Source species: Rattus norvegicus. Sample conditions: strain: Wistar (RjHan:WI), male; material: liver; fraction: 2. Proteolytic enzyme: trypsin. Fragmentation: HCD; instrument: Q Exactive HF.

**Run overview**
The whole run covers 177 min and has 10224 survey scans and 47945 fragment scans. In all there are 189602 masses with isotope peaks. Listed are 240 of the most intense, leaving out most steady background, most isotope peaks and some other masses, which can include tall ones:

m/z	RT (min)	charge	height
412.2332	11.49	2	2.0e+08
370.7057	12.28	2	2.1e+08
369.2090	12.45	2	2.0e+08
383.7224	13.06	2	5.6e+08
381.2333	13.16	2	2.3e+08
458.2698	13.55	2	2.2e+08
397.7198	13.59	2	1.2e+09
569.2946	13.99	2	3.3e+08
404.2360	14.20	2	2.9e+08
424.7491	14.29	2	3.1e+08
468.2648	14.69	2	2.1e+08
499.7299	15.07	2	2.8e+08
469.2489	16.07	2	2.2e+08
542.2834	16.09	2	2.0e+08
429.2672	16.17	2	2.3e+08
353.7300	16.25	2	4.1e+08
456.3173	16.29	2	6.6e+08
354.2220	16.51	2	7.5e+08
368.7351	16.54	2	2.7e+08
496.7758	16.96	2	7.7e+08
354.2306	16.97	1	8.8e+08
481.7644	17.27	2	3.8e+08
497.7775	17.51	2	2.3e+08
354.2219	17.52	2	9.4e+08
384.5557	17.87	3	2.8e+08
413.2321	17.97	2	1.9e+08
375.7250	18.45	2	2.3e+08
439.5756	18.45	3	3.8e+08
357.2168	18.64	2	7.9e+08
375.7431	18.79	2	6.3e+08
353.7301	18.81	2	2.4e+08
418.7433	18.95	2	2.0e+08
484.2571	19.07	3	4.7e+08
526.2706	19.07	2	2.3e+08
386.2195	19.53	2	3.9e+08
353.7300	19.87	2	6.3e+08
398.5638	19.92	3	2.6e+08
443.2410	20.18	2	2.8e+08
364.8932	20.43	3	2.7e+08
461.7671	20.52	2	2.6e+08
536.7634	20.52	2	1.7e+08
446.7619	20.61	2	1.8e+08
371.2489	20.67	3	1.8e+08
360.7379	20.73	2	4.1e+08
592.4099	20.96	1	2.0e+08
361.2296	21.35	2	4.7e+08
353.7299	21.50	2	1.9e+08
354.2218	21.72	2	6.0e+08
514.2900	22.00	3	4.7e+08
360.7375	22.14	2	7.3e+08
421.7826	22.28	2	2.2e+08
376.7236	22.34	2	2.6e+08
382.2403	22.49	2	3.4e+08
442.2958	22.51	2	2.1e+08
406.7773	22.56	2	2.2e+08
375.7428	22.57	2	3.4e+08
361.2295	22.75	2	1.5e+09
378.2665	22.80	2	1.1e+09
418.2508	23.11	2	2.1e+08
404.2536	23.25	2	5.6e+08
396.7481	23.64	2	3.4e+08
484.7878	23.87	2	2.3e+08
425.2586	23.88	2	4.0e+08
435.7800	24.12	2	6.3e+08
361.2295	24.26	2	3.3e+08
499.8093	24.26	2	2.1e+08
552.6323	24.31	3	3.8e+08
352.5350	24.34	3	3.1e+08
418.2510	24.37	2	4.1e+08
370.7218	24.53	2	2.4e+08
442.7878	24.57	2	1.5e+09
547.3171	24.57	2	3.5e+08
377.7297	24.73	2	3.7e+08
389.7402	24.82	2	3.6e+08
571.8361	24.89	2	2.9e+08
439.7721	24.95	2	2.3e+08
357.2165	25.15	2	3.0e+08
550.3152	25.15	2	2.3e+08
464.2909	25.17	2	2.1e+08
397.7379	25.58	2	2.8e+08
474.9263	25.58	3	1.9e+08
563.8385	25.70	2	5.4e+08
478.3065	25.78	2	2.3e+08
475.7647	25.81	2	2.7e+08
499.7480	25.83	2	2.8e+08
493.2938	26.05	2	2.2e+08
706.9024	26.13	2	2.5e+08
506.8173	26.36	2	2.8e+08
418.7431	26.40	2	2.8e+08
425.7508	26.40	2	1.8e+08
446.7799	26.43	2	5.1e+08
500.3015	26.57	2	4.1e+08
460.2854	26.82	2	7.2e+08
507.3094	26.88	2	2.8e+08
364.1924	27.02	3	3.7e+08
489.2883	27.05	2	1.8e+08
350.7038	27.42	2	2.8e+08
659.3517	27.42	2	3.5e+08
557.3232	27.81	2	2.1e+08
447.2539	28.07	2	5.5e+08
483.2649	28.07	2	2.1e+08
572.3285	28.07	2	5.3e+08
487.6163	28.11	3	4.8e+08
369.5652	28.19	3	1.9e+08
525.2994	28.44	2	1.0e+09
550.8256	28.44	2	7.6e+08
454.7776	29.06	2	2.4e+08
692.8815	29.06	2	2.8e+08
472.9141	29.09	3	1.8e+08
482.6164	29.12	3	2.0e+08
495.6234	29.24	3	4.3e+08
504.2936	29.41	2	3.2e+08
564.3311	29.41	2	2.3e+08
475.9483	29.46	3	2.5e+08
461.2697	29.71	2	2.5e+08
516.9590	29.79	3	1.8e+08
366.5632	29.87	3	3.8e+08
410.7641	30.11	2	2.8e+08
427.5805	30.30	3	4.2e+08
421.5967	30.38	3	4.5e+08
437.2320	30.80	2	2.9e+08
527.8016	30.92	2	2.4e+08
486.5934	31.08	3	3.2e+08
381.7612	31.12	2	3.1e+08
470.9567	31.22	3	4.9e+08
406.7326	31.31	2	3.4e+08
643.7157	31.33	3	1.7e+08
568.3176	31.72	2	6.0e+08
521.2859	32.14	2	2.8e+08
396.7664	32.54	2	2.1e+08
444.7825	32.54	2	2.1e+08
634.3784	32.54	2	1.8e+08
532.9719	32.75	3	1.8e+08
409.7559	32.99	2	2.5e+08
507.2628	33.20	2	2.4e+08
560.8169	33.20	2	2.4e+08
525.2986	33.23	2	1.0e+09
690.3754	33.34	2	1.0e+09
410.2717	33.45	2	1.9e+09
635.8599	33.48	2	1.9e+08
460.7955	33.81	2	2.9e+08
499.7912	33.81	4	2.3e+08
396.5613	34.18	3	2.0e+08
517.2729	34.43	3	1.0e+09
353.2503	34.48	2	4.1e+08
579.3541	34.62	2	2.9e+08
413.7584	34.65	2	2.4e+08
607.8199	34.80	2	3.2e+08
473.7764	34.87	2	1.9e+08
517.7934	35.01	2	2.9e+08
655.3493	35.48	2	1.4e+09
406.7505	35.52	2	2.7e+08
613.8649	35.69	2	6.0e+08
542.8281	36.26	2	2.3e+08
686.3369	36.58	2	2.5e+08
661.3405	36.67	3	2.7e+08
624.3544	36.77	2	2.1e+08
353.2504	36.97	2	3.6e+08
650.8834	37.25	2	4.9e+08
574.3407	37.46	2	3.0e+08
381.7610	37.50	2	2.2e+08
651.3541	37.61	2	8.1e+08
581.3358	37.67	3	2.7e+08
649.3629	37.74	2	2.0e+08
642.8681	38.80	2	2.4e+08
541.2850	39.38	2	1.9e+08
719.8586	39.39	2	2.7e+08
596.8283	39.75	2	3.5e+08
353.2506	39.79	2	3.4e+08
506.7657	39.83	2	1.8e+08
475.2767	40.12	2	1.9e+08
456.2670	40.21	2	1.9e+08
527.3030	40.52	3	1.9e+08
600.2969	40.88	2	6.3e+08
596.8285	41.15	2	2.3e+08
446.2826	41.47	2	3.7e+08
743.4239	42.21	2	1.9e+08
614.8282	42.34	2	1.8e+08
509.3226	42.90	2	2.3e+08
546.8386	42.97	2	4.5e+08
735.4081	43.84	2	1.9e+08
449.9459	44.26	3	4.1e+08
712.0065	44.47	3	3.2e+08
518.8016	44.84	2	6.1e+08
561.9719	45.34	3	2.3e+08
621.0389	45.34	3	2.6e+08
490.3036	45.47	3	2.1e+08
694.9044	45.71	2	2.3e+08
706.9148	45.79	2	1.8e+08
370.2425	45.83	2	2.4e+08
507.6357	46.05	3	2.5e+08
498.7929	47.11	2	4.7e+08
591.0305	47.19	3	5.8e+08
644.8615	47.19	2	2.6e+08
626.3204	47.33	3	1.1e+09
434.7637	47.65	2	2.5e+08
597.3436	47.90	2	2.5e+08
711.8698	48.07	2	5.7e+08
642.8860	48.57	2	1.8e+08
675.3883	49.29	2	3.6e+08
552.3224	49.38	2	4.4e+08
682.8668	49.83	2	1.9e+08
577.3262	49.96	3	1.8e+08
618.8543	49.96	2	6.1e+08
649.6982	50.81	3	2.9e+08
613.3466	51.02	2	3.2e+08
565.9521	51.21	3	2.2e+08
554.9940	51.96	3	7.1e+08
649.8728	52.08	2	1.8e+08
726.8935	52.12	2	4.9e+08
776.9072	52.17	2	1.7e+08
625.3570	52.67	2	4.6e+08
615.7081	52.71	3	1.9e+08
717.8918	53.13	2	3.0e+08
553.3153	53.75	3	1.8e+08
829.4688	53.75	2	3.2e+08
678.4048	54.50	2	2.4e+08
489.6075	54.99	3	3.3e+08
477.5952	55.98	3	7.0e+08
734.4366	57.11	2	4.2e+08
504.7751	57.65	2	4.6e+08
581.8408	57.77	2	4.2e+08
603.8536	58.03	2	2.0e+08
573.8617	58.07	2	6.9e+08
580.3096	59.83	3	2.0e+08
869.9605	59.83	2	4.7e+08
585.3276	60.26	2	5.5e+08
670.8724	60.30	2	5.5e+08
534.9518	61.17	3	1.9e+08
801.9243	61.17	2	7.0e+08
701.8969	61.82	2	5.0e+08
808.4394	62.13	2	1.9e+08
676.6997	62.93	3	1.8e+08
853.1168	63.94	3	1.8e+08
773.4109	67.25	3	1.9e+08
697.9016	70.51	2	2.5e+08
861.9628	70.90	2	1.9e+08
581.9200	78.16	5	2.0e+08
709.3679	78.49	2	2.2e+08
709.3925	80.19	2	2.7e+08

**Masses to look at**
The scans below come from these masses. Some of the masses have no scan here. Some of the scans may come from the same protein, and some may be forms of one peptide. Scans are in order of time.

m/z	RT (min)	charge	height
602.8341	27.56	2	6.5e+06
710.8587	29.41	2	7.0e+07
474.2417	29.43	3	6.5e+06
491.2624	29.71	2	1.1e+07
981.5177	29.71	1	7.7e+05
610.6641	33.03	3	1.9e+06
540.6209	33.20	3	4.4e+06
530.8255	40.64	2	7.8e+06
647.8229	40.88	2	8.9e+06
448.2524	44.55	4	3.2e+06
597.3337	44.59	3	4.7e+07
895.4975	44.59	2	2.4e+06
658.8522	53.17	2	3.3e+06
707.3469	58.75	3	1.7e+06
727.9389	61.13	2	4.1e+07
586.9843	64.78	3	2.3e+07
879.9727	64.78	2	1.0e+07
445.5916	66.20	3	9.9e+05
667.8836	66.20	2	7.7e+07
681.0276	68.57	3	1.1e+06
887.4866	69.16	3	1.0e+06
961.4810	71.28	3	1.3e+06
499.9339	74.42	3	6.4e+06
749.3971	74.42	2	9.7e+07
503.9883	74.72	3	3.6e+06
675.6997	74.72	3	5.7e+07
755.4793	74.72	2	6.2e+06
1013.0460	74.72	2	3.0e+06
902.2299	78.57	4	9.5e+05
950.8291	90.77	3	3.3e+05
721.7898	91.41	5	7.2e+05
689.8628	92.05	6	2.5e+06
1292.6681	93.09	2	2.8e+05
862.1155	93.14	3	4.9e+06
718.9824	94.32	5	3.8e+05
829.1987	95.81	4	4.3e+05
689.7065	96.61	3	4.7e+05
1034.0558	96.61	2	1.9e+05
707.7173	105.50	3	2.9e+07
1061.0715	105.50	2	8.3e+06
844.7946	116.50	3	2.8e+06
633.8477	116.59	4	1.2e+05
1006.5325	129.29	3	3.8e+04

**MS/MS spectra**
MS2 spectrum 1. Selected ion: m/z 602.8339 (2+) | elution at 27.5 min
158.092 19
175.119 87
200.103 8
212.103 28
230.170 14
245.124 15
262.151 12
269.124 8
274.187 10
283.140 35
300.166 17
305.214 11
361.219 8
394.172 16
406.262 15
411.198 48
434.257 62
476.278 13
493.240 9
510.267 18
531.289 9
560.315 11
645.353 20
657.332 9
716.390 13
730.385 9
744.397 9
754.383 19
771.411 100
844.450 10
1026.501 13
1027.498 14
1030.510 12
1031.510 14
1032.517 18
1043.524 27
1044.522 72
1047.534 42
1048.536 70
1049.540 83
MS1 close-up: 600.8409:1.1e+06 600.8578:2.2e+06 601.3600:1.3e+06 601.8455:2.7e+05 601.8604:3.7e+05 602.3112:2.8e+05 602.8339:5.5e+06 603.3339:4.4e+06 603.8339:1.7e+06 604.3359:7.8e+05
First choice: [TMTpro]-EPNAQVSR (very high, 99%)
Peak identities: 158.092: y1-NH3+ | 175.119: y1+ | 245.124: y2-NH3+ | 262.151: y2+ | 283.140: internal-PNA | 305.214: intact tag | 361.219: y3+ | 406.262: a1+ | 411.198: internal-PNAQ | 434.257: b1+ | 510.267: internal-PNAQV | 560.315: y5+ | 645.353: b3+ | 657.332: y6-NH3+ | 716.390: b4+ | 754.383: y7-NH3+ | 771.411: y7+ | 844.450: b5+

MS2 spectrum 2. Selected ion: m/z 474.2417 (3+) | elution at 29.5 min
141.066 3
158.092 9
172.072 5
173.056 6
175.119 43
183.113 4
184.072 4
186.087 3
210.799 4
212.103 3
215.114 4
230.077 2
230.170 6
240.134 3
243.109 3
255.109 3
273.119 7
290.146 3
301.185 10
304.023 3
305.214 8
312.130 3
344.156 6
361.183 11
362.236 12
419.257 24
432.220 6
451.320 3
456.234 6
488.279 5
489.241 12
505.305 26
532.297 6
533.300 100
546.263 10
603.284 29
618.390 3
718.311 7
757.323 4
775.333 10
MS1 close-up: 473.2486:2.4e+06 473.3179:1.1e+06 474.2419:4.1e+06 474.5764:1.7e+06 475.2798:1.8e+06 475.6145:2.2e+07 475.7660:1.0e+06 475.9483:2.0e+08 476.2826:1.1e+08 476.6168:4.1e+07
First choice: [TMTpro]-GGNIGDGGGAADR (very high, 99%)
Peak identities: 158.092: y1-NH3+ | 172.072: internal-GN | 173.056: internal-GD | 175.119: y1+ | 186.087: internal-GGA | 230.077: internal-GDG | 243.109: internal-GGGA | 273.119: y2-NH3+ | 290.146: y2+ | 305.214: intact tag | 344.156: y3-NH3+ | 361.183: y3+ | 362.236: b1+ | 419.257: b2+ | 432.220: y4+ | 489.241: y5+ | 505.305: a3+ | 533.300: b3+ | 546.263: y6+ | 603.284: y7+ | 718.311: y8+ | 757.323: y9-H2O+ | 775.333: y9+

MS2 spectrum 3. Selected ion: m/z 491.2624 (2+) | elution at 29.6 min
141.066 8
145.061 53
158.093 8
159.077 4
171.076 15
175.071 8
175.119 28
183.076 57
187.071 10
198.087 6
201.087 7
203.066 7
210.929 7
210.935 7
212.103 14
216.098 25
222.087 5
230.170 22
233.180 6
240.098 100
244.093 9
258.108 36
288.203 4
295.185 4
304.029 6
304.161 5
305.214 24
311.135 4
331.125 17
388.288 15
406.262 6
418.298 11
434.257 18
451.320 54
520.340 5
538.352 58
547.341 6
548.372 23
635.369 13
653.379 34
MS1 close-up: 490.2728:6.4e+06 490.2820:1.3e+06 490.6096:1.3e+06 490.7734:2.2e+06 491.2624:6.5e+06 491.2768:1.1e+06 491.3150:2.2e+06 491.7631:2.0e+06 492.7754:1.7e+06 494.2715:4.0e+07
First choice: [Acetyl]-ASGADSK[TMTpro] (very high, 99%)
Peak identities: 145.061: internal-SG | 159.077: internal-AD-CO | 175.071: internal-DS-CO | 183.076: b2-H2O+ | 187.071: internal-AD | 198.087: internal-SGA-H2O | 201.087: b2+ | 203.066: internal-DS | 216.098: internal-SGA | 240.098: b3-H2O+ | 244.093: internal-GAD | 258.108: b3+ | 305.214: intact tag | 311.135: b4-H2O+ | 331.125: internal-SGAD | 451.320: y1+ | 520.340: y2-H2O+ | 538.352: y2+ | 635.369: y3-H2O+ | 653.379: y3+

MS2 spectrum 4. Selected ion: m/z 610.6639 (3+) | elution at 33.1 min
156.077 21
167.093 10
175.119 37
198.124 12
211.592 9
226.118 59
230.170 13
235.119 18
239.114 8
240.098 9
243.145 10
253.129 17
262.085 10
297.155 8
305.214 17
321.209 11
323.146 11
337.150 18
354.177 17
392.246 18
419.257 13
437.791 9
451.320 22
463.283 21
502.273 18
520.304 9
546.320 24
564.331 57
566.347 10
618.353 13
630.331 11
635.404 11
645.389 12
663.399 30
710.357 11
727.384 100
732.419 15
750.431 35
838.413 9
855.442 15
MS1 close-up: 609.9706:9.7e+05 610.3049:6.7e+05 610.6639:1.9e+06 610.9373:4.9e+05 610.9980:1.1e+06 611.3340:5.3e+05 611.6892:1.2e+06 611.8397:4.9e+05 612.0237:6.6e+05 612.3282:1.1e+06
First choice: [TMTpro]-SATVSPQQPQAQQR (very high, 99%)
Peak identities: 175.119: y1+ | 198.124: internal-PQ-CO | 226.118: internal-PQ | 297.155: internal-PQA | 305.214: intact tag | 354.177: internal-PQQ | 392.246: b1+ | 463.283: b2+ | 502.273: y4+ | 546.320: b3-H2O+ | 564.331: b3+ | 630.331: y5+ | 635.404: a4+ | 645.389: b4-H2O+ | 663.399: b4+ | 710.357: y6-NH3+ | 727.384: y6+ | 732.419: b5-H2O+ | 750.431: b5+ | 838.413: y7-NH3+ | 855.442: y7+

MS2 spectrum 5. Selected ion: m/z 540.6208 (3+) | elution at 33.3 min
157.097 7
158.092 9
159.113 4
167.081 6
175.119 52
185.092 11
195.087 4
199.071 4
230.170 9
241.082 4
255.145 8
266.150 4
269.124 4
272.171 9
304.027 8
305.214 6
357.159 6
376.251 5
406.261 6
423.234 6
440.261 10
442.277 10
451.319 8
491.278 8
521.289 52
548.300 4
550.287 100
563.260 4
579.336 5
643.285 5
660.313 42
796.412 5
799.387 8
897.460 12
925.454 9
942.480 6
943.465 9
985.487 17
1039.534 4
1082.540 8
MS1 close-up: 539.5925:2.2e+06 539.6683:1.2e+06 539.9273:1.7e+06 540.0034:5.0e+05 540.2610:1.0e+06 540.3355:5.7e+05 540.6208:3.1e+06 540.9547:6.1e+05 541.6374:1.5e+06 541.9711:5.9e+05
First choice: [TMTpro]-TDPSVRPMQER (very high, 99%)
Peak identities: 157.097: internal-PS-CO | 158.092: y1-NH3+ | 167.081: internal-PS-H2O | 175.119: y1+ | 185.092: internal-PS | 305.214: intact tag | 357.159: internal-PMQ | 406.261: b1+ | 440.261: internal-PSVR | 521.289: b2+ | 550.287: y9++ | 563.260: y4+ | 643.285: y5-NH3+ | 660.313: y5+ | 799.387: y6-NH3+ | 985.487: y8-NH3+ | 1082.540: y9-NH3+

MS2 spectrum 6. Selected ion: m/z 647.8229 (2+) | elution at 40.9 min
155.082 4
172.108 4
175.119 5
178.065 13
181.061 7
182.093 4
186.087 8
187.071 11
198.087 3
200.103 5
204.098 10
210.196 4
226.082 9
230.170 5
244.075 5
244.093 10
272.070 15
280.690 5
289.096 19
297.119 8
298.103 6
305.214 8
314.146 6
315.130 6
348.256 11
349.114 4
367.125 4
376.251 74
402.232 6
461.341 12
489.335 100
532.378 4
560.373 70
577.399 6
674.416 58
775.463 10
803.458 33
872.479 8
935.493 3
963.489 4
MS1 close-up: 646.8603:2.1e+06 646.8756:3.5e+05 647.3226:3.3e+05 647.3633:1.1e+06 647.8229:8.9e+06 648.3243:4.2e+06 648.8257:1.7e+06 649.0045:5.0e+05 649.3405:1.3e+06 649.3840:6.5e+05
First choice: [TMTpro]-AIANEC[Carbamidomethyl]QAN (very high, 99%)
Peak identities: 172.108: internal-QA-CO | 186.087: y2-H2O+ | 187.071: y2-NH3+ | 200.103: internal-QA | 204.098: y2+ | 226.082: internal-NE-H2O | 244.093: internal-NE | 289.096: internal-C[Carbamidomethyl]Q | 305.214: intact tag | 314.146: y3-H2O+ | 315.130: y3-NH3+ | 348.256: a1+ | 376.251: b1+ | 461.341: a2+ | 489.335: b2+ | 532.378: a3+ | 560.373: b3+ | 674.416: b4+ | 775.463: a5+ | 803.458: b5+ | 935.493: a6+ | 963.489: b6+

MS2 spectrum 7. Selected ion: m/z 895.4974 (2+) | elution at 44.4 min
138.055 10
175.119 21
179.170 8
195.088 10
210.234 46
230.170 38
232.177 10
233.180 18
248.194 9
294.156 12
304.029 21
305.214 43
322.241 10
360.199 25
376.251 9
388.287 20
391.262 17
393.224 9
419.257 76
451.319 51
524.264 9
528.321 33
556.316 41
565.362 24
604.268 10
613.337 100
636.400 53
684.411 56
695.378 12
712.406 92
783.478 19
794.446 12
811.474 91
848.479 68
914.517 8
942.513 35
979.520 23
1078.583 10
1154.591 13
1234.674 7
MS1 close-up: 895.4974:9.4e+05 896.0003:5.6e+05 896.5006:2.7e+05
First choice: [TMTpro]-NHGVVMPDANK[TMTpro] (very high, 99%)
Peak identities: 195.088: internal-HG | 294.156: internal-HGV | 305.214: intact tag | 391.262: a1+ | 393.224: internal-HGVV | 419.257: b1+ | 451.319: y1+ | 528.321: a2+ | 556.316: b2+ | 565.362: y2+ | 613.337: b3+ | 636.400: y3+ | 684.411: a4+ | 695.378: b4-NH3+ | 712.406: b4+ | 783.478: a5+ | 794.446: b5-NH3+ | 811.474: b5+ | 848.479: y5+ | 914.517: a6+ | 942.513: b6+ | 979.520: y6+ | 1078.583: y7+ | 1154.591: b8+ | 1234.674: y9+

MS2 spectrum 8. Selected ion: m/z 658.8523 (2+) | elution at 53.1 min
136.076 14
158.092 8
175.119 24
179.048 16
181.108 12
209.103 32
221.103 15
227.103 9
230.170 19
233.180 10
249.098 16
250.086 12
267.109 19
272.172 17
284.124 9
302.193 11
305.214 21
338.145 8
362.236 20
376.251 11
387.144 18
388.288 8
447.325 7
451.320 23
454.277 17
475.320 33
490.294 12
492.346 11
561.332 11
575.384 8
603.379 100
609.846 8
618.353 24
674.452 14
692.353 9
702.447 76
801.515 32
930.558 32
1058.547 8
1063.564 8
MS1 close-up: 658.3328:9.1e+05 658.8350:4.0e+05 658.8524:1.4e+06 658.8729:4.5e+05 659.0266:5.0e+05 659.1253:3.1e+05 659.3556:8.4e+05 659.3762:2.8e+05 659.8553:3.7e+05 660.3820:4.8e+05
First choice: [TMTpro]-GLQVVEHAC[Carbamidomethyl] (very high, 99%)
Peak identities: 179.048: y1+ | 181.108: internal-HA-CO | 209.103: internal-HA | 249.098: internal-EH-H2O | 250.086: y2+ | 267.109: internal-EH | 305.214: intact tag | 338.145: internal-EHA | 362.236: b1+ | 387.144: y3+ | 447.325: a2+ | 475.320: b2+ | 575.384: a3+ | 603.379: b3+ | 674.452: a4+ | 702.447: b4+ | 801.515: b5+ | 930.558: b6+

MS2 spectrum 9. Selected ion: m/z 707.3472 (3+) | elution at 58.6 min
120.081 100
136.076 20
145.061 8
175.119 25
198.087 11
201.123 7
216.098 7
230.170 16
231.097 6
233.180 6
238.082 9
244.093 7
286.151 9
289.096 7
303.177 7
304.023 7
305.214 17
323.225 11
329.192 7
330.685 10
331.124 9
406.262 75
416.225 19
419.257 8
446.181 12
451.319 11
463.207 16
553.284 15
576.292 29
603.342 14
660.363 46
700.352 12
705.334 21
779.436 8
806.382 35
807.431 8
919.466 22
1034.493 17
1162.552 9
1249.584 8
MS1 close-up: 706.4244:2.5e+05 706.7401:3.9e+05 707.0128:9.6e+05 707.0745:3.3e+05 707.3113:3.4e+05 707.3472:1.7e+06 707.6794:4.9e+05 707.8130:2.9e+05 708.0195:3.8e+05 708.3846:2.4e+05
First choice: [TMTpro]-M[Oxidation]TNGFSGADLTEIC[Carbamidomethyl]QR (high, 90%)
Peak identities: 120.081: immonium F | 145.061: internal-SG | 175.119: y1+ | 198.087: internal-TN-H2O | 216.098: internal-TN | 231.097: internal-TE | 244.093: internal-GAD | 286.151: y2-NH3+ | 289.096: internal-C[Carbamidomethyl]Q | 303.177: y2+ | 305.214: intact tag | 331.124: internal-SGAD | 446.181: y3-NH3+ | 463.207: y3+ | 576.292: y4+ | 603.342: b3-CH4SO+ | 660.363: b4-CH4SO+ | 705.334: y5+ | 806.382: y6+ | 807.431: b5-CH4SO+ | 919.466: y7+ | 1034.493: y8+ | 1162.552: y10+ | 1249.584: y11+

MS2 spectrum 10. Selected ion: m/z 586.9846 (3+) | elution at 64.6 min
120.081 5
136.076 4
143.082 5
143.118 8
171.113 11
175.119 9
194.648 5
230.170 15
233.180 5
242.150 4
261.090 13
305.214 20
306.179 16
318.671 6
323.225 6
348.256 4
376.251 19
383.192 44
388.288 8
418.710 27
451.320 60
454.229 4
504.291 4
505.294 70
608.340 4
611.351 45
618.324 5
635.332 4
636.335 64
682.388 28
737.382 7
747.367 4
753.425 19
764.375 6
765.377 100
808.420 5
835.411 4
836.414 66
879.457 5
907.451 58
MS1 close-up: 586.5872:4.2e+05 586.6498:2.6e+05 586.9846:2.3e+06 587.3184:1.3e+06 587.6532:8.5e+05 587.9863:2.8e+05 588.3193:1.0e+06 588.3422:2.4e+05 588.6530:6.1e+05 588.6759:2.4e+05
First choice: [TMTpro]-AEMEAAVAAC[Carbamidomethyl]K[TMTpro] (very high, 99%)
Peak identities: 143.082: internal-AA | 143.118: internal-AV-CO | 171.113: internal-AV | 242.150: internal-AAV | 261.090: internal-EM | 305.214: intact tag | 306.179: y2++ | 348.256: a1+ | 376.251: b1+ | 451.320: y1+ | 505.294: b2+ | 608.340: a3+ | 611.351: y2+ | 618.324: b3-H2O+ | 636.335: b3+ | 682.388: y3+ | 737.382: a4+ | 747.367: b4-H2O+ | 753.425: y4+ | 765.377: b4+ | 808.420: a5+ | 836.414: b5+ | 879.457: a6+ | 907.451: b6+

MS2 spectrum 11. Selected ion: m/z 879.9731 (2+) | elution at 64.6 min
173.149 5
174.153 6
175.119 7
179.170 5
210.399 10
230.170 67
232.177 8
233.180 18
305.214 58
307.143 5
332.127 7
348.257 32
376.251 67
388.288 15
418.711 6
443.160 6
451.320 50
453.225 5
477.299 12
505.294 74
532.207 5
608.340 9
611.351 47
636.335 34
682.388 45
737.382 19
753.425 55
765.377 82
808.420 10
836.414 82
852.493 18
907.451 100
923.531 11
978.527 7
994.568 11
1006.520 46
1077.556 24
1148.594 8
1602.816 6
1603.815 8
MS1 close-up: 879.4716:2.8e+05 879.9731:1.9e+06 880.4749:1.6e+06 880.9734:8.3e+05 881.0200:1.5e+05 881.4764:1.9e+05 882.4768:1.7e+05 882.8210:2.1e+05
The same neutral mass as scan 10, at another charge and at about the same time. The peaks in common include scan 10's b3+, b4+, b5+, b6+, y1+, y2+, y3+ and y4+.
First choice: [TMTpro]-AEMEAAVAAC[Carbamidomethyl]K[TMTpro] (very high, 99%)
Peak identities: 305.214: intact tag | 332.127: internal-MEA | 348.257: a1+ | 376.251: b1+ | 451.320: y1+ | 477.299: a2+ | 505.294: b2+ | 608.340: a3+ | 611.351: y2+ | 636.335: b3+ | 682.388: y3+ | 737.382: a4+ | 753.425: y4+ | 765.377: b4+ | 808.420: a5+ | 836.414: b5+ | 852.493: y5+ | 907.451: b6+ | 923.531: y6+ | 978.527: a7+ | 994.568: y7+ | 1006.520: b7+ | 1077.556: b8+ | 1148.594: b9+

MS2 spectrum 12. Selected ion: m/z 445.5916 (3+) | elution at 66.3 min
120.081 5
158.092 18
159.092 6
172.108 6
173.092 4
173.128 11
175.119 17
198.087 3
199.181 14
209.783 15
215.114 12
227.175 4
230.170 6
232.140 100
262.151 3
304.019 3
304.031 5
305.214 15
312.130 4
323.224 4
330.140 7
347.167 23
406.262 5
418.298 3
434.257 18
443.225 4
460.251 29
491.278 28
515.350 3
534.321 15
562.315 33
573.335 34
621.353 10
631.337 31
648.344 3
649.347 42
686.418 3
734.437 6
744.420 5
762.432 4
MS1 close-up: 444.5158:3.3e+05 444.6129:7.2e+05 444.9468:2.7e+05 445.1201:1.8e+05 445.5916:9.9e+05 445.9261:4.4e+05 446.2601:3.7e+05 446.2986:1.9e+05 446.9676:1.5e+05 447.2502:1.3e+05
First choice: [TMTpro]-EGASILLDGR (very high, 99%)
Peak identities: 158.092: y1-NH3+ | 175.119: y1+ | 199.181: internal-IL-CO | 215.114: y2-NH3+ | 227.175: internal-IL | 232.140: y2+ | 305.214: intact tag | 330.140: y3-NH3+ | 347.167: y3+ | 406.262: a1+ | 434.257: b1+ | 443.225: y4-NH3+ | 460.251: y4+ | 491.278: b2+ | 534.321: a3+ | 562.315: b3+ | 573.335: y5+ | 621.353: a4+ | 631.337: b4-H2O+ | 649.347: b4+ | 686.418: y6+ | 734.437: a5+ | 744.420: b5-H2O+ | 762.432: b5+

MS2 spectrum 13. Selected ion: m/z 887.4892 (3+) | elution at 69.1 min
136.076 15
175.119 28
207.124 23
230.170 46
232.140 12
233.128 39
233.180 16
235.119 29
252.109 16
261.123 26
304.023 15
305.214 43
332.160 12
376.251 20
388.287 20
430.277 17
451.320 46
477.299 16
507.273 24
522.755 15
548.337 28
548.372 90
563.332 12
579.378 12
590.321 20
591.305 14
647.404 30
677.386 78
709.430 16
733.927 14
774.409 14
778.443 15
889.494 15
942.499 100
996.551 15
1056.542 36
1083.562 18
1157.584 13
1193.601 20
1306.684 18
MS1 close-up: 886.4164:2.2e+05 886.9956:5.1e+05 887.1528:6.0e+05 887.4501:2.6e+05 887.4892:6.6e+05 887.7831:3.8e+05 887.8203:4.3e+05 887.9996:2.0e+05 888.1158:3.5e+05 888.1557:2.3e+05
First choice: [TMTpro]-SDK[TMTpro]WIDIHNPATNEVVGR as its M+1 isotope (very high, 99%)
Peak identities: 175.119: y1+ | 232.140: y2+ | 305.214: intact tag | 430.277: y4+ | 507.273: b2+ | 563.332: b4++ | 677.386: b6++ | 733.927: b7++ | 774.409: y7+ | 942.499: y9+ | 1056.542: y10+ | 1193.601: y11+ | 1306.684: y12+

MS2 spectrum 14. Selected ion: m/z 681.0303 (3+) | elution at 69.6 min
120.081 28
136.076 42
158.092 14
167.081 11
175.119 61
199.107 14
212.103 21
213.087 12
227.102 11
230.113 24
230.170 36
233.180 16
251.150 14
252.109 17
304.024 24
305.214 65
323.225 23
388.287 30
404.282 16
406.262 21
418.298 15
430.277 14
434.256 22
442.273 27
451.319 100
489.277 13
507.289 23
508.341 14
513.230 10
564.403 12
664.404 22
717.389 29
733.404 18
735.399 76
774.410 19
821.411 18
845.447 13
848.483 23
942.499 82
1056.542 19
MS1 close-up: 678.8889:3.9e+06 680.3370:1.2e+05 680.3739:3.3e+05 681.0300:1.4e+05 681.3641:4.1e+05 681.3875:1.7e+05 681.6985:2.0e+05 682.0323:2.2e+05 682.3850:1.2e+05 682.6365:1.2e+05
First choice: [TMTpro]-W[Oxidation]IDIHNPATNEVVGR (high, 90%)
Peak identities: 158.092: y1-NH3+ | 175.119: y1+ | 305.214: intact tag | 430.277: y4+ | 507.289: b1+ | 513.230: internal-PATNE | 717.389: b3-H2O+ | 735.399: b3+ | 774.410: y7+ | 845.447: y8+ | 848.483: b4+ | 942.499: y9+ | 1056.542: y10+

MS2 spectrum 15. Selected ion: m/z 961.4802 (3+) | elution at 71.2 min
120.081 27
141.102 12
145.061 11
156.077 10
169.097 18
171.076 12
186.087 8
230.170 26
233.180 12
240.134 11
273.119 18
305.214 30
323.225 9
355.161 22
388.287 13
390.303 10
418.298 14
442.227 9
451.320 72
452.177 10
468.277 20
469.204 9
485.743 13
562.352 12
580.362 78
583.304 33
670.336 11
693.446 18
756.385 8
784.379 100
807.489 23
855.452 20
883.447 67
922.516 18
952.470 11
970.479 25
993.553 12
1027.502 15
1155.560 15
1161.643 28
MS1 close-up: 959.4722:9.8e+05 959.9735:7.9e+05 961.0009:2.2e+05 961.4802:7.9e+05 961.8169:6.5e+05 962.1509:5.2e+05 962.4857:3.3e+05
First choice: [TMTpro]-YDSNVSGQSSFGTSPAADNIEK[TMTpro] (very high, 99%)
Peak identities: 120.081: immonium F | 141.102: internal-PA-CO | 145.061: internal-SG | 169.097: internal-PA | 186.087: internal-GQ | 240.134: internal-PAA | 273.119: internal-SGQ | 305.214: intact tag | 355.161: internal-PAAD | 451.320: y1+ | 468.277: b1+ | 469.204: internal-PAADN | 562.352: y2-H2O+ | 580.362: y2+ | 583.304: b2+ | 670.336: b3+ | 693.446: y3+ | 756.385: a4+ | 784.379: b4+ | 807.489: y4+ | 855.452: a5+ | 883.447: b5+ | 922.516: y5+ | 952.470: b6-H2O+ | 970.479: b6+ | 993.553: y6+ | 1027.502: b7+ | 1155.560: b8+ | 1161.643: y8+

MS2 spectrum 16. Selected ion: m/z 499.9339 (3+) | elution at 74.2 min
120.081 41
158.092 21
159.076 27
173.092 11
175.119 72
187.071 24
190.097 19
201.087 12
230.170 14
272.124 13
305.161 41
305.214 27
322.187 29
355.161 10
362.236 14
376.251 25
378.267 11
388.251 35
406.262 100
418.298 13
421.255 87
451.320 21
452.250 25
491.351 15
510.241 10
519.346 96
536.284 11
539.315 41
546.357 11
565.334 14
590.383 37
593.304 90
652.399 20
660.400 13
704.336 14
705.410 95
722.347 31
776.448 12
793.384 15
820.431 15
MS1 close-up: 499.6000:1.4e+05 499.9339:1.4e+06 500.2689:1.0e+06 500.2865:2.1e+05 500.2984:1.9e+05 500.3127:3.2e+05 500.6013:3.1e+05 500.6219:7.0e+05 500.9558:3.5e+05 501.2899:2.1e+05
First choice: [TMTpro]-TLADAEGDVFR (very high, 99%)
Peak identities: 120.081: immonium F | 158.092: y1-NH3+ | 159.076: internal-AD-CO | 173.092: internal-AE-CO | 175.119: y1+ | 187.071: internal-AD | 201.087: internal-AE | 272.124: internal-GDV | 305.161: y2-NH3+ | 305.214: intact tag | 322.187: y2+ | 378.267: a1+ | 406.262: b1+ | 421.255: y3+ | 491.351: a2+ | 519.346: b2+ | 536.284: y4+ | 590.383: b3+ | 593.304: y5+ | 704.336: y6-H2O+ | 705.410: b4+ | 722.347: y6+ | 776.448: b5+ | 793.384: y7+

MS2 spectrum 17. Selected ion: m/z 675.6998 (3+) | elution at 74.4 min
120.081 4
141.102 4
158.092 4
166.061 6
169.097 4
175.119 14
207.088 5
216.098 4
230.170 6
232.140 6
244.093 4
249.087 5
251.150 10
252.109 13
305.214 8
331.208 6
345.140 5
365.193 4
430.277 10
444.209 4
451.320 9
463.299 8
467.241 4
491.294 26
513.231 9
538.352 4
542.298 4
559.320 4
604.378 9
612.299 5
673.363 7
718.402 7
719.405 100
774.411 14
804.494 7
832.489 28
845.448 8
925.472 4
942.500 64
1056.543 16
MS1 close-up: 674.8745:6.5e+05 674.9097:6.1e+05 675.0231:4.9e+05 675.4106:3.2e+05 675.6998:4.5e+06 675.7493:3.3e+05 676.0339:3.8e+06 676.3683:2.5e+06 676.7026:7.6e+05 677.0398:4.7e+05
Against scan 14, this peptide measures about 15.99 Da lighter. The peaks in common include scan 14's y1+, y4+, y7+, y8+, y9+ and y10+. Shifted by that mass: scan 14's b1+ to 491.294, b3+ to 719.405, b4+ to 832.489.
First choice: [TMTpro]-WIDIHNPATNEVVGR (very high, 99%)
Peak identities: 141.102: internal-PA-CO | 158.092: y1-NH3+ | 169.097: internal-PA | 175.119: y1+ | 216.098: internal-TN | 232.140: y2+ | 244.093: internal-NE | 251.150: internal-IH | 252.109: internal-HN | 305.214: intact tag | 331.208: y3+ | 345.140: internal-TNE | 365.193: internal-IHN | 430.277: y4+ | 444.209: internal-TNEV | 463.299: a1+ | 491.294: b1+ | 513.231: internal-PATNE | 542.298: b6++ | 559.320: y5+ | 604.378: b2+ | 612.299: internal-PATNEV | 673.363: y6+ | 719.405: b3+ | 774.411: y7+ | 804.494: a4+ | 832.489: b4+ | 845.448: y8+ | 925.472: y9-NH3+ | 942.500: y9+ | 1056.543: y10+

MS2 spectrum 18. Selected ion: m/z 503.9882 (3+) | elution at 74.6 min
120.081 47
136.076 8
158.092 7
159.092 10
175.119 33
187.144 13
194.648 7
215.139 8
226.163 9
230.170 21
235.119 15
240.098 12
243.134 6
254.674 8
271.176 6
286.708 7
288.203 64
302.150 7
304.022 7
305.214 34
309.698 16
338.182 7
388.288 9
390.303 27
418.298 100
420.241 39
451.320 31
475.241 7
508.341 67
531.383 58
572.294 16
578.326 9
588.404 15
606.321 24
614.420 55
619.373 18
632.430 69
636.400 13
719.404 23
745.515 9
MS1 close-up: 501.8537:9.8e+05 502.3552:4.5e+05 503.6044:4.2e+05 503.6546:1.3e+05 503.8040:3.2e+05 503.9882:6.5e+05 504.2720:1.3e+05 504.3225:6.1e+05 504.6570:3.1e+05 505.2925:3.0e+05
First choice: [TMTpro]-LITLEQGK[TMTpro] (very high, 99%)
Peak identities: 187.144: internal-IT-CO | 215.139: internal-IT | 226.163: y1++ | 243.134: internal-LE | 254.674: y2++ | 305.214: intact tag | 390.303: a1+ | 418.298: b1+ | 451.320: y1+ | 508.341: y2+ | 531.383: b2+ | 614.420: b3-H2O+ | 619.373: y3-NH3+ | 632.430: b3+ | 636.400: y3+ | 745.515: b4+

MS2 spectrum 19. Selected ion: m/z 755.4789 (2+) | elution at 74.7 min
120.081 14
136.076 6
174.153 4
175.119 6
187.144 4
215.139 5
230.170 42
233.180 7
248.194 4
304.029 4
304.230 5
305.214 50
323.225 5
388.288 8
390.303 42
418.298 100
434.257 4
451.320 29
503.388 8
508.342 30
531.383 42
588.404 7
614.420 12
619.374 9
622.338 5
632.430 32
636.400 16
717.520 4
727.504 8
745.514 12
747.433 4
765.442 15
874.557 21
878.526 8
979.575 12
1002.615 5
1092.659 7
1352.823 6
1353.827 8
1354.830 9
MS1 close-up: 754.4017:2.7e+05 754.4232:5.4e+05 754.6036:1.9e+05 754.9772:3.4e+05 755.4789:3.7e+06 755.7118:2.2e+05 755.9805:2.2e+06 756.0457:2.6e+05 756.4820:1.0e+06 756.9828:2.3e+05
Same neutral mass as scan 18, at another charge and at about the same time. Recurring here: scan 18's b1+, b2+, b3+, b4+, y1+, y2+ and y3+.
First choice: [TMTpro]-LITLEQGK[TMTpro] (very high, 99%)
Peak identities: 187.144: internal-IT-CO | 215.139: internal-IT | 305.214: intact tag | 390.303: a1+ | 418.298: b1+ | 451.320: y1+ | 503.388: a2+ | 508.342: y2+ | 531.383: b2+ | 614.420: b3-H2O+ | 619.374: y3-NH3+ | 632.430: b3+ | 636.400: y3+ | 717.520: a4+ | 727.504: b4-H2O+ | 745.514: b4+ | 747.433: y4-H2O+ | 765.442: y4+ | 874.557: b5+ | 878.526: y5+ | 979.575: y6+ | 1002.615: b6+ | 1092.659: y7+

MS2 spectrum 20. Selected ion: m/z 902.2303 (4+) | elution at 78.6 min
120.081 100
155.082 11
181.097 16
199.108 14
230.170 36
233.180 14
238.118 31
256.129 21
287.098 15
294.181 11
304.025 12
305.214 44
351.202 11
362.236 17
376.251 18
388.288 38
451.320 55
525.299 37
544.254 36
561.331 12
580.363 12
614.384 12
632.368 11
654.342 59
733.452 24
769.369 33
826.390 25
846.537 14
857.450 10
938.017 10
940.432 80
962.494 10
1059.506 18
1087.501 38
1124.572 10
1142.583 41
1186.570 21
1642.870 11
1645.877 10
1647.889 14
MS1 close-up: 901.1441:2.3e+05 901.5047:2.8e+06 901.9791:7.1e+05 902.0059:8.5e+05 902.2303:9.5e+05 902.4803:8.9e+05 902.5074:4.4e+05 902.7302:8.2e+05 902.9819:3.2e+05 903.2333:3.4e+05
First choice: [TMTpro]-GYEN[Deamidated]GNFVGPTIISNVK[TMTpro]PSM[Oxidation]TC[Carbamidomethyl]YK[TMTpro] (high, 90%)
Peak identities: 120.081: immonium F | 155.082: internal-GP | 181.097: internal-PT-H2O | 199.108: internal-PT | 238.118: internal-GPT-H2O | 256.129: internal-GPT | 287.098: internal-N[Deamidated]GN | 305.214: intact tag | 362.236: b1+ | 451.320: y1+ | 525.299: b2+ | 614.384: y2+ | 654.342: b3+ | 733.452: internal-SNVK[TMTpro] | 769.369: b4+ | 826.390: b5+ | 857.450: y4-H2O+ | 940.432: b6+ | 1059.506: a7+ | 1087.501: b7+ | 1142.583: y7-CH4SO+ | 1186.570: b8+

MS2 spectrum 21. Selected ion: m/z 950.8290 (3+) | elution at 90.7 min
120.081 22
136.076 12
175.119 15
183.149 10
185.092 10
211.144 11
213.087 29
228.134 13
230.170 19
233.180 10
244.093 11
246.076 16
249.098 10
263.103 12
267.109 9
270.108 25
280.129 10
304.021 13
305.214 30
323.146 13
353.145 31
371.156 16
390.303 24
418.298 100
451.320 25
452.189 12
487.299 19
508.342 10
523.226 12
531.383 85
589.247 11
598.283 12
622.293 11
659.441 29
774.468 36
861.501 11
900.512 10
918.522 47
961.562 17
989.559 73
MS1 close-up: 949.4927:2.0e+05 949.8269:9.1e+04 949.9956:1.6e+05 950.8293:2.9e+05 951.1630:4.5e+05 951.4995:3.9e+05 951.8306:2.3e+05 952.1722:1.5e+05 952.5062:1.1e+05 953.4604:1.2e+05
First choice: [TMTpro]-LLQDSGAPDGTLNIIHGQHEAVNF (high, 90%)
Peak identities: 120.081: immonium F | 185.092: internal-PD-CO | 213.087: internal-PD | 228.134: internal-LN | 244.093: internal-QD | 249.098: internal-HE-H2O | 263.103: y2-NH3+ | 267.109: internal-HE | 270.108: internal-PDG | 280.129: y2+ | 305.214: intact tag | 323.146: internal-HGQ | 371.156: internal-PDGT | 390.303: a1+ | 418.298: b1+ | 452.189: internal-GQHE | 531.383: b2+ | 598.283: internal-PDGTLN | 659.441: b3+ | 774.468: b4+ | 861.501: b5+ | 900.512: b6-H2O+ | 918.522: b6+ | 961.562: a7+ | 989.559: b7+

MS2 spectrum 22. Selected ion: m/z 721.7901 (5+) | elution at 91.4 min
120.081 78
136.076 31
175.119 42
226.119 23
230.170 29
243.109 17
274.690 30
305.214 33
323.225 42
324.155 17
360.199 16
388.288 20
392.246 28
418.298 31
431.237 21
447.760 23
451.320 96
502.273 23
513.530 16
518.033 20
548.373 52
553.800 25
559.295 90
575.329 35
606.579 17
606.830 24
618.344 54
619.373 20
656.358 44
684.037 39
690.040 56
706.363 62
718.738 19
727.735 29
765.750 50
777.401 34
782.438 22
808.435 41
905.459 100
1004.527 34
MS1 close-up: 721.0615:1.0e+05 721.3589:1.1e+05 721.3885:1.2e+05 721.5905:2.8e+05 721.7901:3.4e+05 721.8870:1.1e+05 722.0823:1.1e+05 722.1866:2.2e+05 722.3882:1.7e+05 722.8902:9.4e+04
First choice: [TMTpro]-NHGVVM[Oxidation]PDANK[TMTpro]ENTLNQLVGAAFGAAGQR as its M+1 isotope (moderate, 70%); [TMTpro]-N[Deamidated]HGVVM[Oxidation]PDANK[TMTpro]ENTLNQLVGAAFGAAGQR (very low, 10%); other (very low, 20%)
A deamidated peptide is hard to tell from a heavier isotope of the unmodified one.
Peak identities, assuming the first: 120.081: immonium F | 175.119: y1+ | 305.214: intact tag | 360.199: y3+ | 431.237: y4+ | 502.273: y5+ | 559.295: y6+ | 706.363: y7+ | 777.401: y8+ | 905.459: y10+ | 1004.527: y11+

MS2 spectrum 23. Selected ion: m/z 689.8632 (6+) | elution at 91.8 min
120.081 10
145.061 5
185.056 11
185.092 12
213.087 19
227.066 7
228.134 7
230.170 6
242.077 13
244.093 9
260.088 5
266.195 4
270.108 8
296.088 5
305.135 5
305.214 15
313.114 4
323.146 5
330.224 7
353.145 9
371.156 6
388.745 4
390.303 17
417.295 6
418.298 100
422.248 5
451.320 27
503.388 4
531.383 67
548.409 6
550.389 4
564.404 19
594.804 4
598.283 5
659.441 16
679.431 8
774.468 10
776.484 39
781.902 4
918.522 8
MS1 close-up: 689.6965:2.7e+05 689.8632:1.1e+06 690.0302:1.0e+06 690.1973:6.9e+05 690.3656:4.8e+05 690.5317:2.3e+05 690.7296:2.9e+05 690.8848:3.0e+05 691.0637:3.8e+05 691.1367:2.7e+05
First choice: [TMTpro]-LLQDSGAPDGTLNIIHGQHEAVNFIC[Carbamidomethyl]DHPDIK[TMTpro] as its M+1 isotope (high, 90%)
Peak identities: 120.081: immonium F | 145.061: internal-SG | 185.092: internal-PD-CO | 213.087: internal-PD | 228.134: internal-LN | 242.077: internal-DSG-H2O | 244.093: internal-QD | 260.088: internal-DSG | 270.108: internal-PDG | 305.214: intact tag | 323.146: internal-HGQ | 371.156: internal-PDGT | 388.745: y4++ | 390.303: a1+ | 418.298: b1+ | 451.320: y1+ | 503.388: a2+ | 531.383: b2+ | 564.404: y2+ | 594.804: y7++ | 598.283: internal-PDGTLN | 659.441: b3+ | 679.431: y3+ | 774.468: b4+ | 776.484: y4+ | 781.902: y10++ | 918.522: b6+

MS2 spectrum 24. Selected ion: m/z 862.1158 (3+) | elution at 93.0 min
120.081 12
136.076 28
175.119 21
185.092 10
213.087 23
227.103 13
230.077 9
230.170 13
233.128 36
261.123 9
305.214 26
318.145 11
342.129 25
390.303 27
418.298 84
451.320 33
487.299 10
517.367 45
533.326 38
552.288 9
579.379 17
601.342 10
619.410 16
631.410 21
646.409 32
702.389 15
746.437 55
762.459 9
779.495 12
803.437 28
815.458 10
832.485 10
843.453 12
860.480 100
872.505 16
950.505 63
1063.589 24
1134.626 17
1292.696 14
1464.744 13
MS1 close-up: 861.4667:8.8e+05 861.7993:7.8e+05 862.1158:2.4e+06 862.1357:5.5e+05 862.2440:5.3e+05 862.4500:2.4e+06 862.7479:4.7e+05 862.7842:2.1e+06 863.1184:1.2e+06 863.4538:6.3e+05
First choice: [TMTpro]-IVNDNPYGN[Deamidated]GTAIFTTNGAIAR (high, 90%)
Peak identities: 120.081: immonium F | 136.076: immonium Y | 175.119: y1+ | 230.077: internal-ND | 233.128: internal-PY-CO | 261.123: internal-PY | 305.214: intact tag | 318.145: internal-PYG | 390.303: a1+ | 418.298: b1+ | 487.299: y5+ | 517.367: b2+ | 601.342: y6+ | 631.410: b3+ | 702.389: y7+ | 746.437: b4+ | 803.437: y8+ | 832.485: a5+ | 843.453: b5-NH3+ | 860.480: b5+ | 950.505: y9+ | 1063.589: y10+ | 1134.626: y11+ | 1292.696: y13+ | 1464.744: y15+

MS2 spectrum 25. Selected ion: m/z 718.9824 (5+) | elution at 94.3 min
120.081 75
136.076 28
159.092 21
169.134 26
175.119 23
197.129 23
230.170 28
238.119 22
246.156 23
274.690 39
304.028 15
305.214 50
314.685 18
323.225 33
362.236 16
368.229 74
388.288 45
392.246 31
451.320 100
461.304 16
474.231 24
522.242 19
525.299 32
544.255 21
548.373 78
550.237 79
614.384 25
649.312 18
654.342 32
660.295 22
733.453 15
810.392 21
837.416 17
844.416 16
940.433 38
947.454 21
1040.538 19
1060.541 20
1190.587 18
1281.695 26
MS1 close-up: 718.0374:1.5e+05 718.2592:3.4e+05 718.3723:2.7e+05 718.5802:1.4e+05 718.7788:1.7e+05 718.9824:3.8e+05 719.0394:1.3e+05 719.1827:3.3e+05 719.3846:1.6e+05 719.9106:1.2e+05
First choice: [TMTpro]-GYEN[Deamidated]GNFVGPTIISNVK[TMTpro]PSMTC[Carbamidomethyl]YK[TMTpro] as its M+1 isotope (low, 50%); [TMTpro]-GYENGN[Deamidated]FVGPTIISNVK[TMTpro]PSMTC[Carbamidomethyl]YK[TMTpro] as its M+1 isotope (very low, 15%); other (very low, 35%)
Peak identities, assuming the first: 120.081: immonium F | 136.076: immonium Y | 305.214: intact tag | 362.236: b1+ | 451.320: y1+ | 525.299: b2+ | 614.384: y2+ | 654.342: b3+ | 733.453: internal-SNVK[TMTpro] | 940.433: b6+ | 1190.587: y7+

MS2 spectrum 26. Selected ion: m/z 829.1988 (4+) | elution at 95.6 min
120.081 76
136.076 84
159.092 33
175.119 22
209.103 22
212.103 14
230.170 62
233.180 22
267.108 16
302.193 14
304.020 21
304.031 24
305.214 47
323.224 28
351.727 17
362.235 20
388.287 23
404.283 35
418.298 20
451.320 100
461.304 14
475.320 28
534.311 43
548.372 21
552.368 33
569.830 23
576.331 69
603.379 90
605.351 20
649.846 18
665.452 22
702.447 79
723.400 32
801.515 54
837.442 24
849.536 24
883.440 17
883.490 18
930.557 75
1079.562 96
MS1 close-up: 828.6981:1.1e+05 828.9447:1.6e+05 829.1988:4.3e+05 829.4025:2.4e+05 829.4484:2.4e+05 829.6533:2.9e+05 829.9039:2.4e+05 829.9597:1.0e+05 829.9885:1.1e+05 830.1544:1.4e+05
First choice: [TMTpro]-GLQVVEHAC[Carbamidomethyl]SVTSLMLGETM[Oxidation]PSITK[TMTpro] as its M+1 isotope (low, 50%); [TMTpro]-GLQVVEHAC[Carbamidomethyl]SVTSLM[Oxidation]LGETMPSITK[TMTpro] as its M+1 isotope (very low, 35%)
Localization is not certain.
Peak identities, assuming the first: 209.103: internal-HA | 267.108: internal-EH | 305.214: intact tag | 362.235: b1+ | 451.320: y1+ | 475.320: b2+ | 534.311: b7++ | 552.368: y2+ | 569.830: b8++ | 603.379: b3+ | 649.846: b9++ | 665.452: y3+ | 702.447: b4+ | 801.515: b5+ | 849.536: y5+ | 930.557: b6+

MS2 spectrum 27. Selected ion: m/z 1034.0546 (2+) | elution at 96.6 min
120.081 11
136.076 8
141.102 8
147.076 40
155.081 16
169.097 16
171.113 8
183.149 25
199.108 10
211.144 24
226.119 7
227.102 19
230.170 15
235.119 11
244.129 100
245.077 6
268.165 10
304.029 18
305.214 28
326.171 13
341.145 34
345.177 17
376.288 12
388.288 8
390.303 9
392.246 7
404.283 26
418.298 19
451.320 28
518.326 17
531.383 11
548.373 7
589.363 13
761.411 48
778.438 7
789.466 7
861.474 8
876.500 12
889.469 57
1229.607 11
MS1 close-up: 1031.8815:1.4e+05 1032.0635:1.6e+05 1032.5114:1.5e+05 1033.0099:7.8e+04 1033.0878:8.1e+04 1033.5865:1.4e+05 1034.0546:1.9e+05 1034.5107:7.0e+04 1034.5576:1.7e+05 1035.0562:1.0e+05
First choice: [TMTpro]-VNAGDQPGADLGPLITPQ (very high, 99%)
Peak identities: 147.076: y1+ | 155.081: internal-PG | 171.113: internal-LG | 183.149: internal-PL-CO | 199.108: internal-TP | 211.144: internal-PL | 226.119: y2-H2O+ | 227.102: y2-NH3+ | 244.129: y2+ | 268.165: internal-LGP | 305.214: intact tag | 341.145: internal-DQP | 345.177: y3+ | 376.288: a1+ | 404.283: b1+ | 518.326: b2+ | 589.363: b3+ | 761.411: b5+ | 861.474: a6+ | 889.469: b6+ | 1229.607: b10+

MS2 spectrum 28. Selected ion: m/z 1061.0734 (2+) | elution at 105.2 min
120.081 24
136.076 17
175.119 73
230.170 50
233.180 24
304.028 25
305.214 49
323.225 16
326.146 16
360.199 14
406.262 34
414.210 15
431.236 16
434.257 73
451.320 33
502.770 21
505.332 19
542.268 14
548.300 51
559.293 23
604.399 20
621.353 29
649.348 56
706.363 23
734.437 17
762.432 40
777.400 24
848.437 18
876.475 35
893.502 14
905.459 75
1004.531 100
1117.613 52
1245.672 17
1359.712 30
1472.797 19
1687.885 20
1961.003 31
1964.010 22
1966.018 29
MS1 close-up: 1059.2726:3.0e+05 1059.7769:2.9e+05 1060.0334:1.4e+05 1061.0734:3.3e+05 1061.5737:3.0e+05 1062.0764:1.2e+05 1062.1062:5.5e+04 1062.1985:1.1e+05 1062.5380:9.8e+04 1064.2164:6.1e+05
First choice: [TMTpro]-ENTLNQLVGAAFGAAGQR (very high, 99%)
Peak identities: 120.081: immonium F | 175.119: y1+ | 305.214: intact tag | 360.199: y3+ | 406.262: a1+ | 414.210: y4-NH3+ | 431.236: y4+ | 434.257: b1+ | 502.770: y11++ | 542.268: y6-NH3+ | 548.300: b2+ | 559.293: y6+ | 621.353: a3+ | 649.348: b3+ | 706.363: y7+ | 734.437: a4+ | 762.432: b4+ | 777.400: y8+ | 848.437: y9+ | 876.475: b5+ | 905.459: y10+ | 1004.531: b6+ | 1117.613: b7+ | 1245.672: y13+ | 1359.712: y14+ | 1472.797: y15+ | 1687.885: y17+

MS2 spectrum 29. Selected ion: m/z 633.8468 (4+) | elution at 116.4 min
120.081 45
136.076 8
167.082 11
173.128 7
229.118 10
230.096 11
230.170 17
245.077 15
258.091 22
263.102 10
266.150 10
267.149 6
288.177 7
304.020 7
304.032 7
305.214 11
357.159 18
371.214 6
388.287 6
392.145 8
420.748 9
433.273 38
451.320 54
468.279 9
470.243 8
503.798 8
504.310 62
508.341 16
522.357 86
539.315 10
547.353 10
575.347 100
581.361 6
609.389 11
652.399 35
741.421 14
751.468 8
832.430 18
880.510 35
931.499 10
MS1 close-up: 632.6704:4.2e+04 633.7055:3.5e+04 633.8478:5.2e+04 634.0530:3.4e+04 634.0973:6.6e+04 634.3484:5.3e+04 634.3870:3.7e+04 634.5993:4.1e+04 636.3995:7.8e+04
First choice: [TMTpro]-QAAPC[Carbamidomethyl]VLFFDELDSIAK[TMTpro] (high, 90%)
Peak identities: 120.081: immonium F | 229.118: internal-LD | 230.096: internal-PC[Carbamidomethyl]-CO | 245.077: internal-DE | 258.091: internal-PC[Carbamidomethyl] | 263.102: internal-FD | 305.214: intact tag | 357.159: internal-PC[Carbamidomethyl]V | 392.145: internal-FDE | 433.273: b1+ | 451.320: y1+ | 470.243: internal-PC[Carbamidomethyl]VL | 504.310: b2+ | 522.357: y2+ | 547.353: a3+ | 575.347: b3+ | 832.430: b5+ | 931.499: b6+

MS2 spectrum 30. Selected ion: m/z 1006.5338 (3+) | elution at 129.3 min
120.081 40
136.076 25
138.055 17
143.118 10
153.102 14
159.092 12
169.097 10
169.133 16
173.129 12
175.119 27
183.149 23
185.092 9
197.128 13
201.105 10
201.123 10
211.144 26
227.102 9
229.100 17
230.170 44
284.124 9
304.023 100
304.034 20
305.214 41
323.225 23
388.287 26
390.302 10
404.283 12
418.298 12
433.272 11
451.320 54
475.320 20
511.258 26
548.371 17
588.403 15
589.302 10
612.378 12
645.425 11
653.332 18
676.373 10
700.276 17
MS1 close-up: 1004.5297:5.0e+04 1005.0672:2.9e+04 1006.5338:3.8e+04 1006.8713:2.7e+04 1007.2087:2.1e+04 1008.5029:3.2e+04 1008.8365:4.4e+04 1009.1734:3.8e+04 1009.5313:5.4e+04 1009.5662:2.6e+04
First choice: [TMTpro]-YAHMVDVGQVGVNVPIPVPLPMFSF (low, 50%); other (low, 50%)
Peak identities: 120.081: immonium F | 136.076: immonium Y | 305.214: intact tag | 511.258: b6++ | 589.302: b8++ | 653.332: b9++ | 676.373: b3+

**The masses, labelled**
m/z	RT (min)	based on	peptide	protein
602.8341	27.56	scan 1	[TMTpro]-EPNAQVSR	Ociad1
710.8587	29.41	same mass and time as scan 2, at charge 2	[TMTpro]-GGNIGDGGGAADR	Vcp
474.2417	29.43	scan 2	[TMTpro]-GGNIGDGGGAADR	Vcp
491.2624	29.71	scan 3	[Acetyl]-ASGADSK[TMTpro]	Vcp
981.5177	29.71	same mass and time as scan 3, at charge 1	[Acetyl]-ASGADSK[TMTpro]	Vcp
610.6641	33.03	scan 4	[TMTpro]-SATVSPQQPQAQQR	Sorbs1
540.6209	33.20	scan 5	[TMTpro]-TDPSVRPMQER	Ociad1
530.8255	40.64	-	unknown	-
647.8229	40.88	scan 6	[TMTpro]-AIANEC[Carbamidomethyl]QAN	Vcp
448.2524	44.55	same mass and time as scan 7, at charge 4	[TMTpro]-NHGVVMPDANK[TMTpro]	Aldh6a1
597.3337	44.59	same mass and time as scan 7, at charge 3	[TMTpro]-NHGVVMPDANK[TMTpro]	Aldh6a1
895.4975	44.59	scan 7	[TMTpro]-NHGVVMPDANK[TMTpro]	Aldh6a1
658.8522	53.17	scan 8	[TMTpro]-GLQVVEHAC[Carbamidomethyl]	Aldh6a1
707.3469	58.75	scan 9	[TMTpro]-M[Oxidation]TNGFSGADLTEIC[Carbamidomethyl]QR	Vcp
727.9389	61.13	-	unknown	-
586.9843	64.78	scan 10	[TMTpro]-AEMEAAVAAC[Carbamidomethyl]K[TMTpro]	Aldh6a1
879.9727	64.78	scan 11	[TMTpro]-AEMEAAVAAC[Carbamidomethyl]K[TMTpro]	Aldh6a1
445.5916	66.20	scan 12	[TMTpro]-EGASILLDGR	Aldh6a1
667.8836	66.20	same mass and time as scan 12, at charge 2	[TMTpro]-EGASILLDGR	Aldh6a1
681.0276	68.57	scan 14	[TMTpro]-W[Oxidation]IDIHNPATNEVVGR	Aldh6a1
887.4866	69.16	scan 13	[TMTpro]-SDK[TMTpro]WIDIHNPATNEVVGR as its M+1 isotope	Aldh6a1
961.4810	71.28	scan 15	[TMTpro]-YDSNVSGQSSFGTSPAADNIEK[TMTpro]	Ociad1
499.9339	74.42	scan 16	[TMTpro]-TLADAEGDVFR	Aldh6a1
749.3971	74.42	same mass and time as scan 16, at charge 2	[TMTpro]-TLADAEGDVFR	Aldh6a1
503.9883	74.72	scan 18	[TMTpro]-LITLEQGK[TMTpro]	Aldh6a1
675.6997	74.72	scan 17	[TMTpro]-WIDIHNPATNEVVGR	Aldh6a1
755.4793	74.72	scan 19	[TMTpro]-LITLEQGK[TMTpro]	Aldh6a1
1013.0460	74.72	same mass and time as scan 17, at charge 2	[TMTpro]-WIDIHNPATNEVVGR	Aldh6a1
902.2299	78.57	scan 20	[TMTpro]-GYEN[Deamidated]GNFVGPTIISNVK[TMTpro]PSM[Oxidation]TC[Carbamidomethyl]YK[TMTpro]	Aldh6a1
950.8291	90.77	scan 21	[TMTpro]-LLQDSGAPDGTLNIIHGQHEAVNF	Aldh6a1
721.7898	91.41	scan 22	[TMTpro]-NHGVVM[Oxidation]PDANK[TMTpro]ENTLNQLVGAAFGAAGQR as its M+1 isotope (uncertain)	Aldh6a1, if the peptide is right
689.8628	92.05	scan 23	[TMTpro]-LLQDSGAPDGTLNIIHGQHEAVNFIC[Carbamidomethyl]DHPDIK[TMTpro] as its M+1 isotope	Aldh6a1
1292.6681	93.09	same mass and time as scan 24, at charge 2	[TMTpro]-IVNDNPYGN[Deamidated]GTAIFTTNGAIAR	Aldh6a1
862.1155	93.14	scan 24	[TMTpro]-IVNDNPYGN[Deamidated]GTAIFTTNGAIAR	Aldh6a1
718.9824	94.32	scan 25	[TMTpro]-GYEN[Deamidated]GNFVGPTIISNVK[TMTpro]PSMTC[Carbamidomethyl]YK[TMTpro] as its M+1 isotope (uncertain)	Aldh6a1, if the peptide is right
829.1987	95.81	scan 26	[TMTpro]-GLQVVEHAC[Carbamidomethyl]SVTSLMLGETM[Oxidation]PSITK[TMTpro] as its M+1 isotope (site uncertain)	Aldh6a1
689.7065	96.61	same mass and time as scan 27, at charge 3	[TMTpro]-VNAGDQPGADLGPLITPQ	Aldh6a1
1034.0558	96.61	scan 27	[TMTpro]-VNAGDQPGADLGPLITPQ	Aldh6a1
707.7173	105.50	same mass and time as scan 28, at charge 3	[TMTpro]-ENTLNQLVGAAFGAAGQR	Aldh6a1
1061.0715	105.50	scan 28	[TMTpro]-ENTLNQLVGAAFGAAGQR	Aldh6a1
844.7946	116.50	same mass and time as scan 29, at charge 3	[TMTpro]-QAAPC[Carbamidomethyl]VLFFDELDSIAK[TMTpro]	Vcp
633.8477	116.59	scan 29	[TMTpro]-QAAPC[Carbamidomethyl]VLFFDELDSIAK[TMTpro]	Vcp
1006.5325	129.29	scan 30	[TMTpro]-YAHMVDVGQVGVNVPIPVPLPMFSF (uncertain)	Aldh6a1, if the peptide is right

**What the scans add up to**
- Scans 1, 5 and 15: 3 peptides of OCIA domain-containing protein 1 (Ociad1, Q5XIG4). These scans cover residues 9-16, 134-155 and 220-230 of its 247 residues.
- Scans 2, 3, 6, 9 and 29: 5 peptides of Transitional endoplasmic reticulum ATPase (Vcp, P46462). These scans cover residues 2-8, 530-538, 568-584, 587-599 and 678-693 of its 806 residues.
- Scans 7, 8, 10, 11, 12, 13, 14, 16, 17, 18, 19, 20, 21, 23, 24, 26, 27 and 28: 15 peptides of Methylmalonate-semialdehyde/malonate-semialdehyde dehydrogenase [acylating], mitochondrial (Aldh6a1, Q02253). These scans cover residues 53-70, 77-87, 122-165, 224-255, 288-316, 345-362, 377-386, 392-415 and 437-458 of its 535 residues. Scans 22, 25 and 30 may belong here too.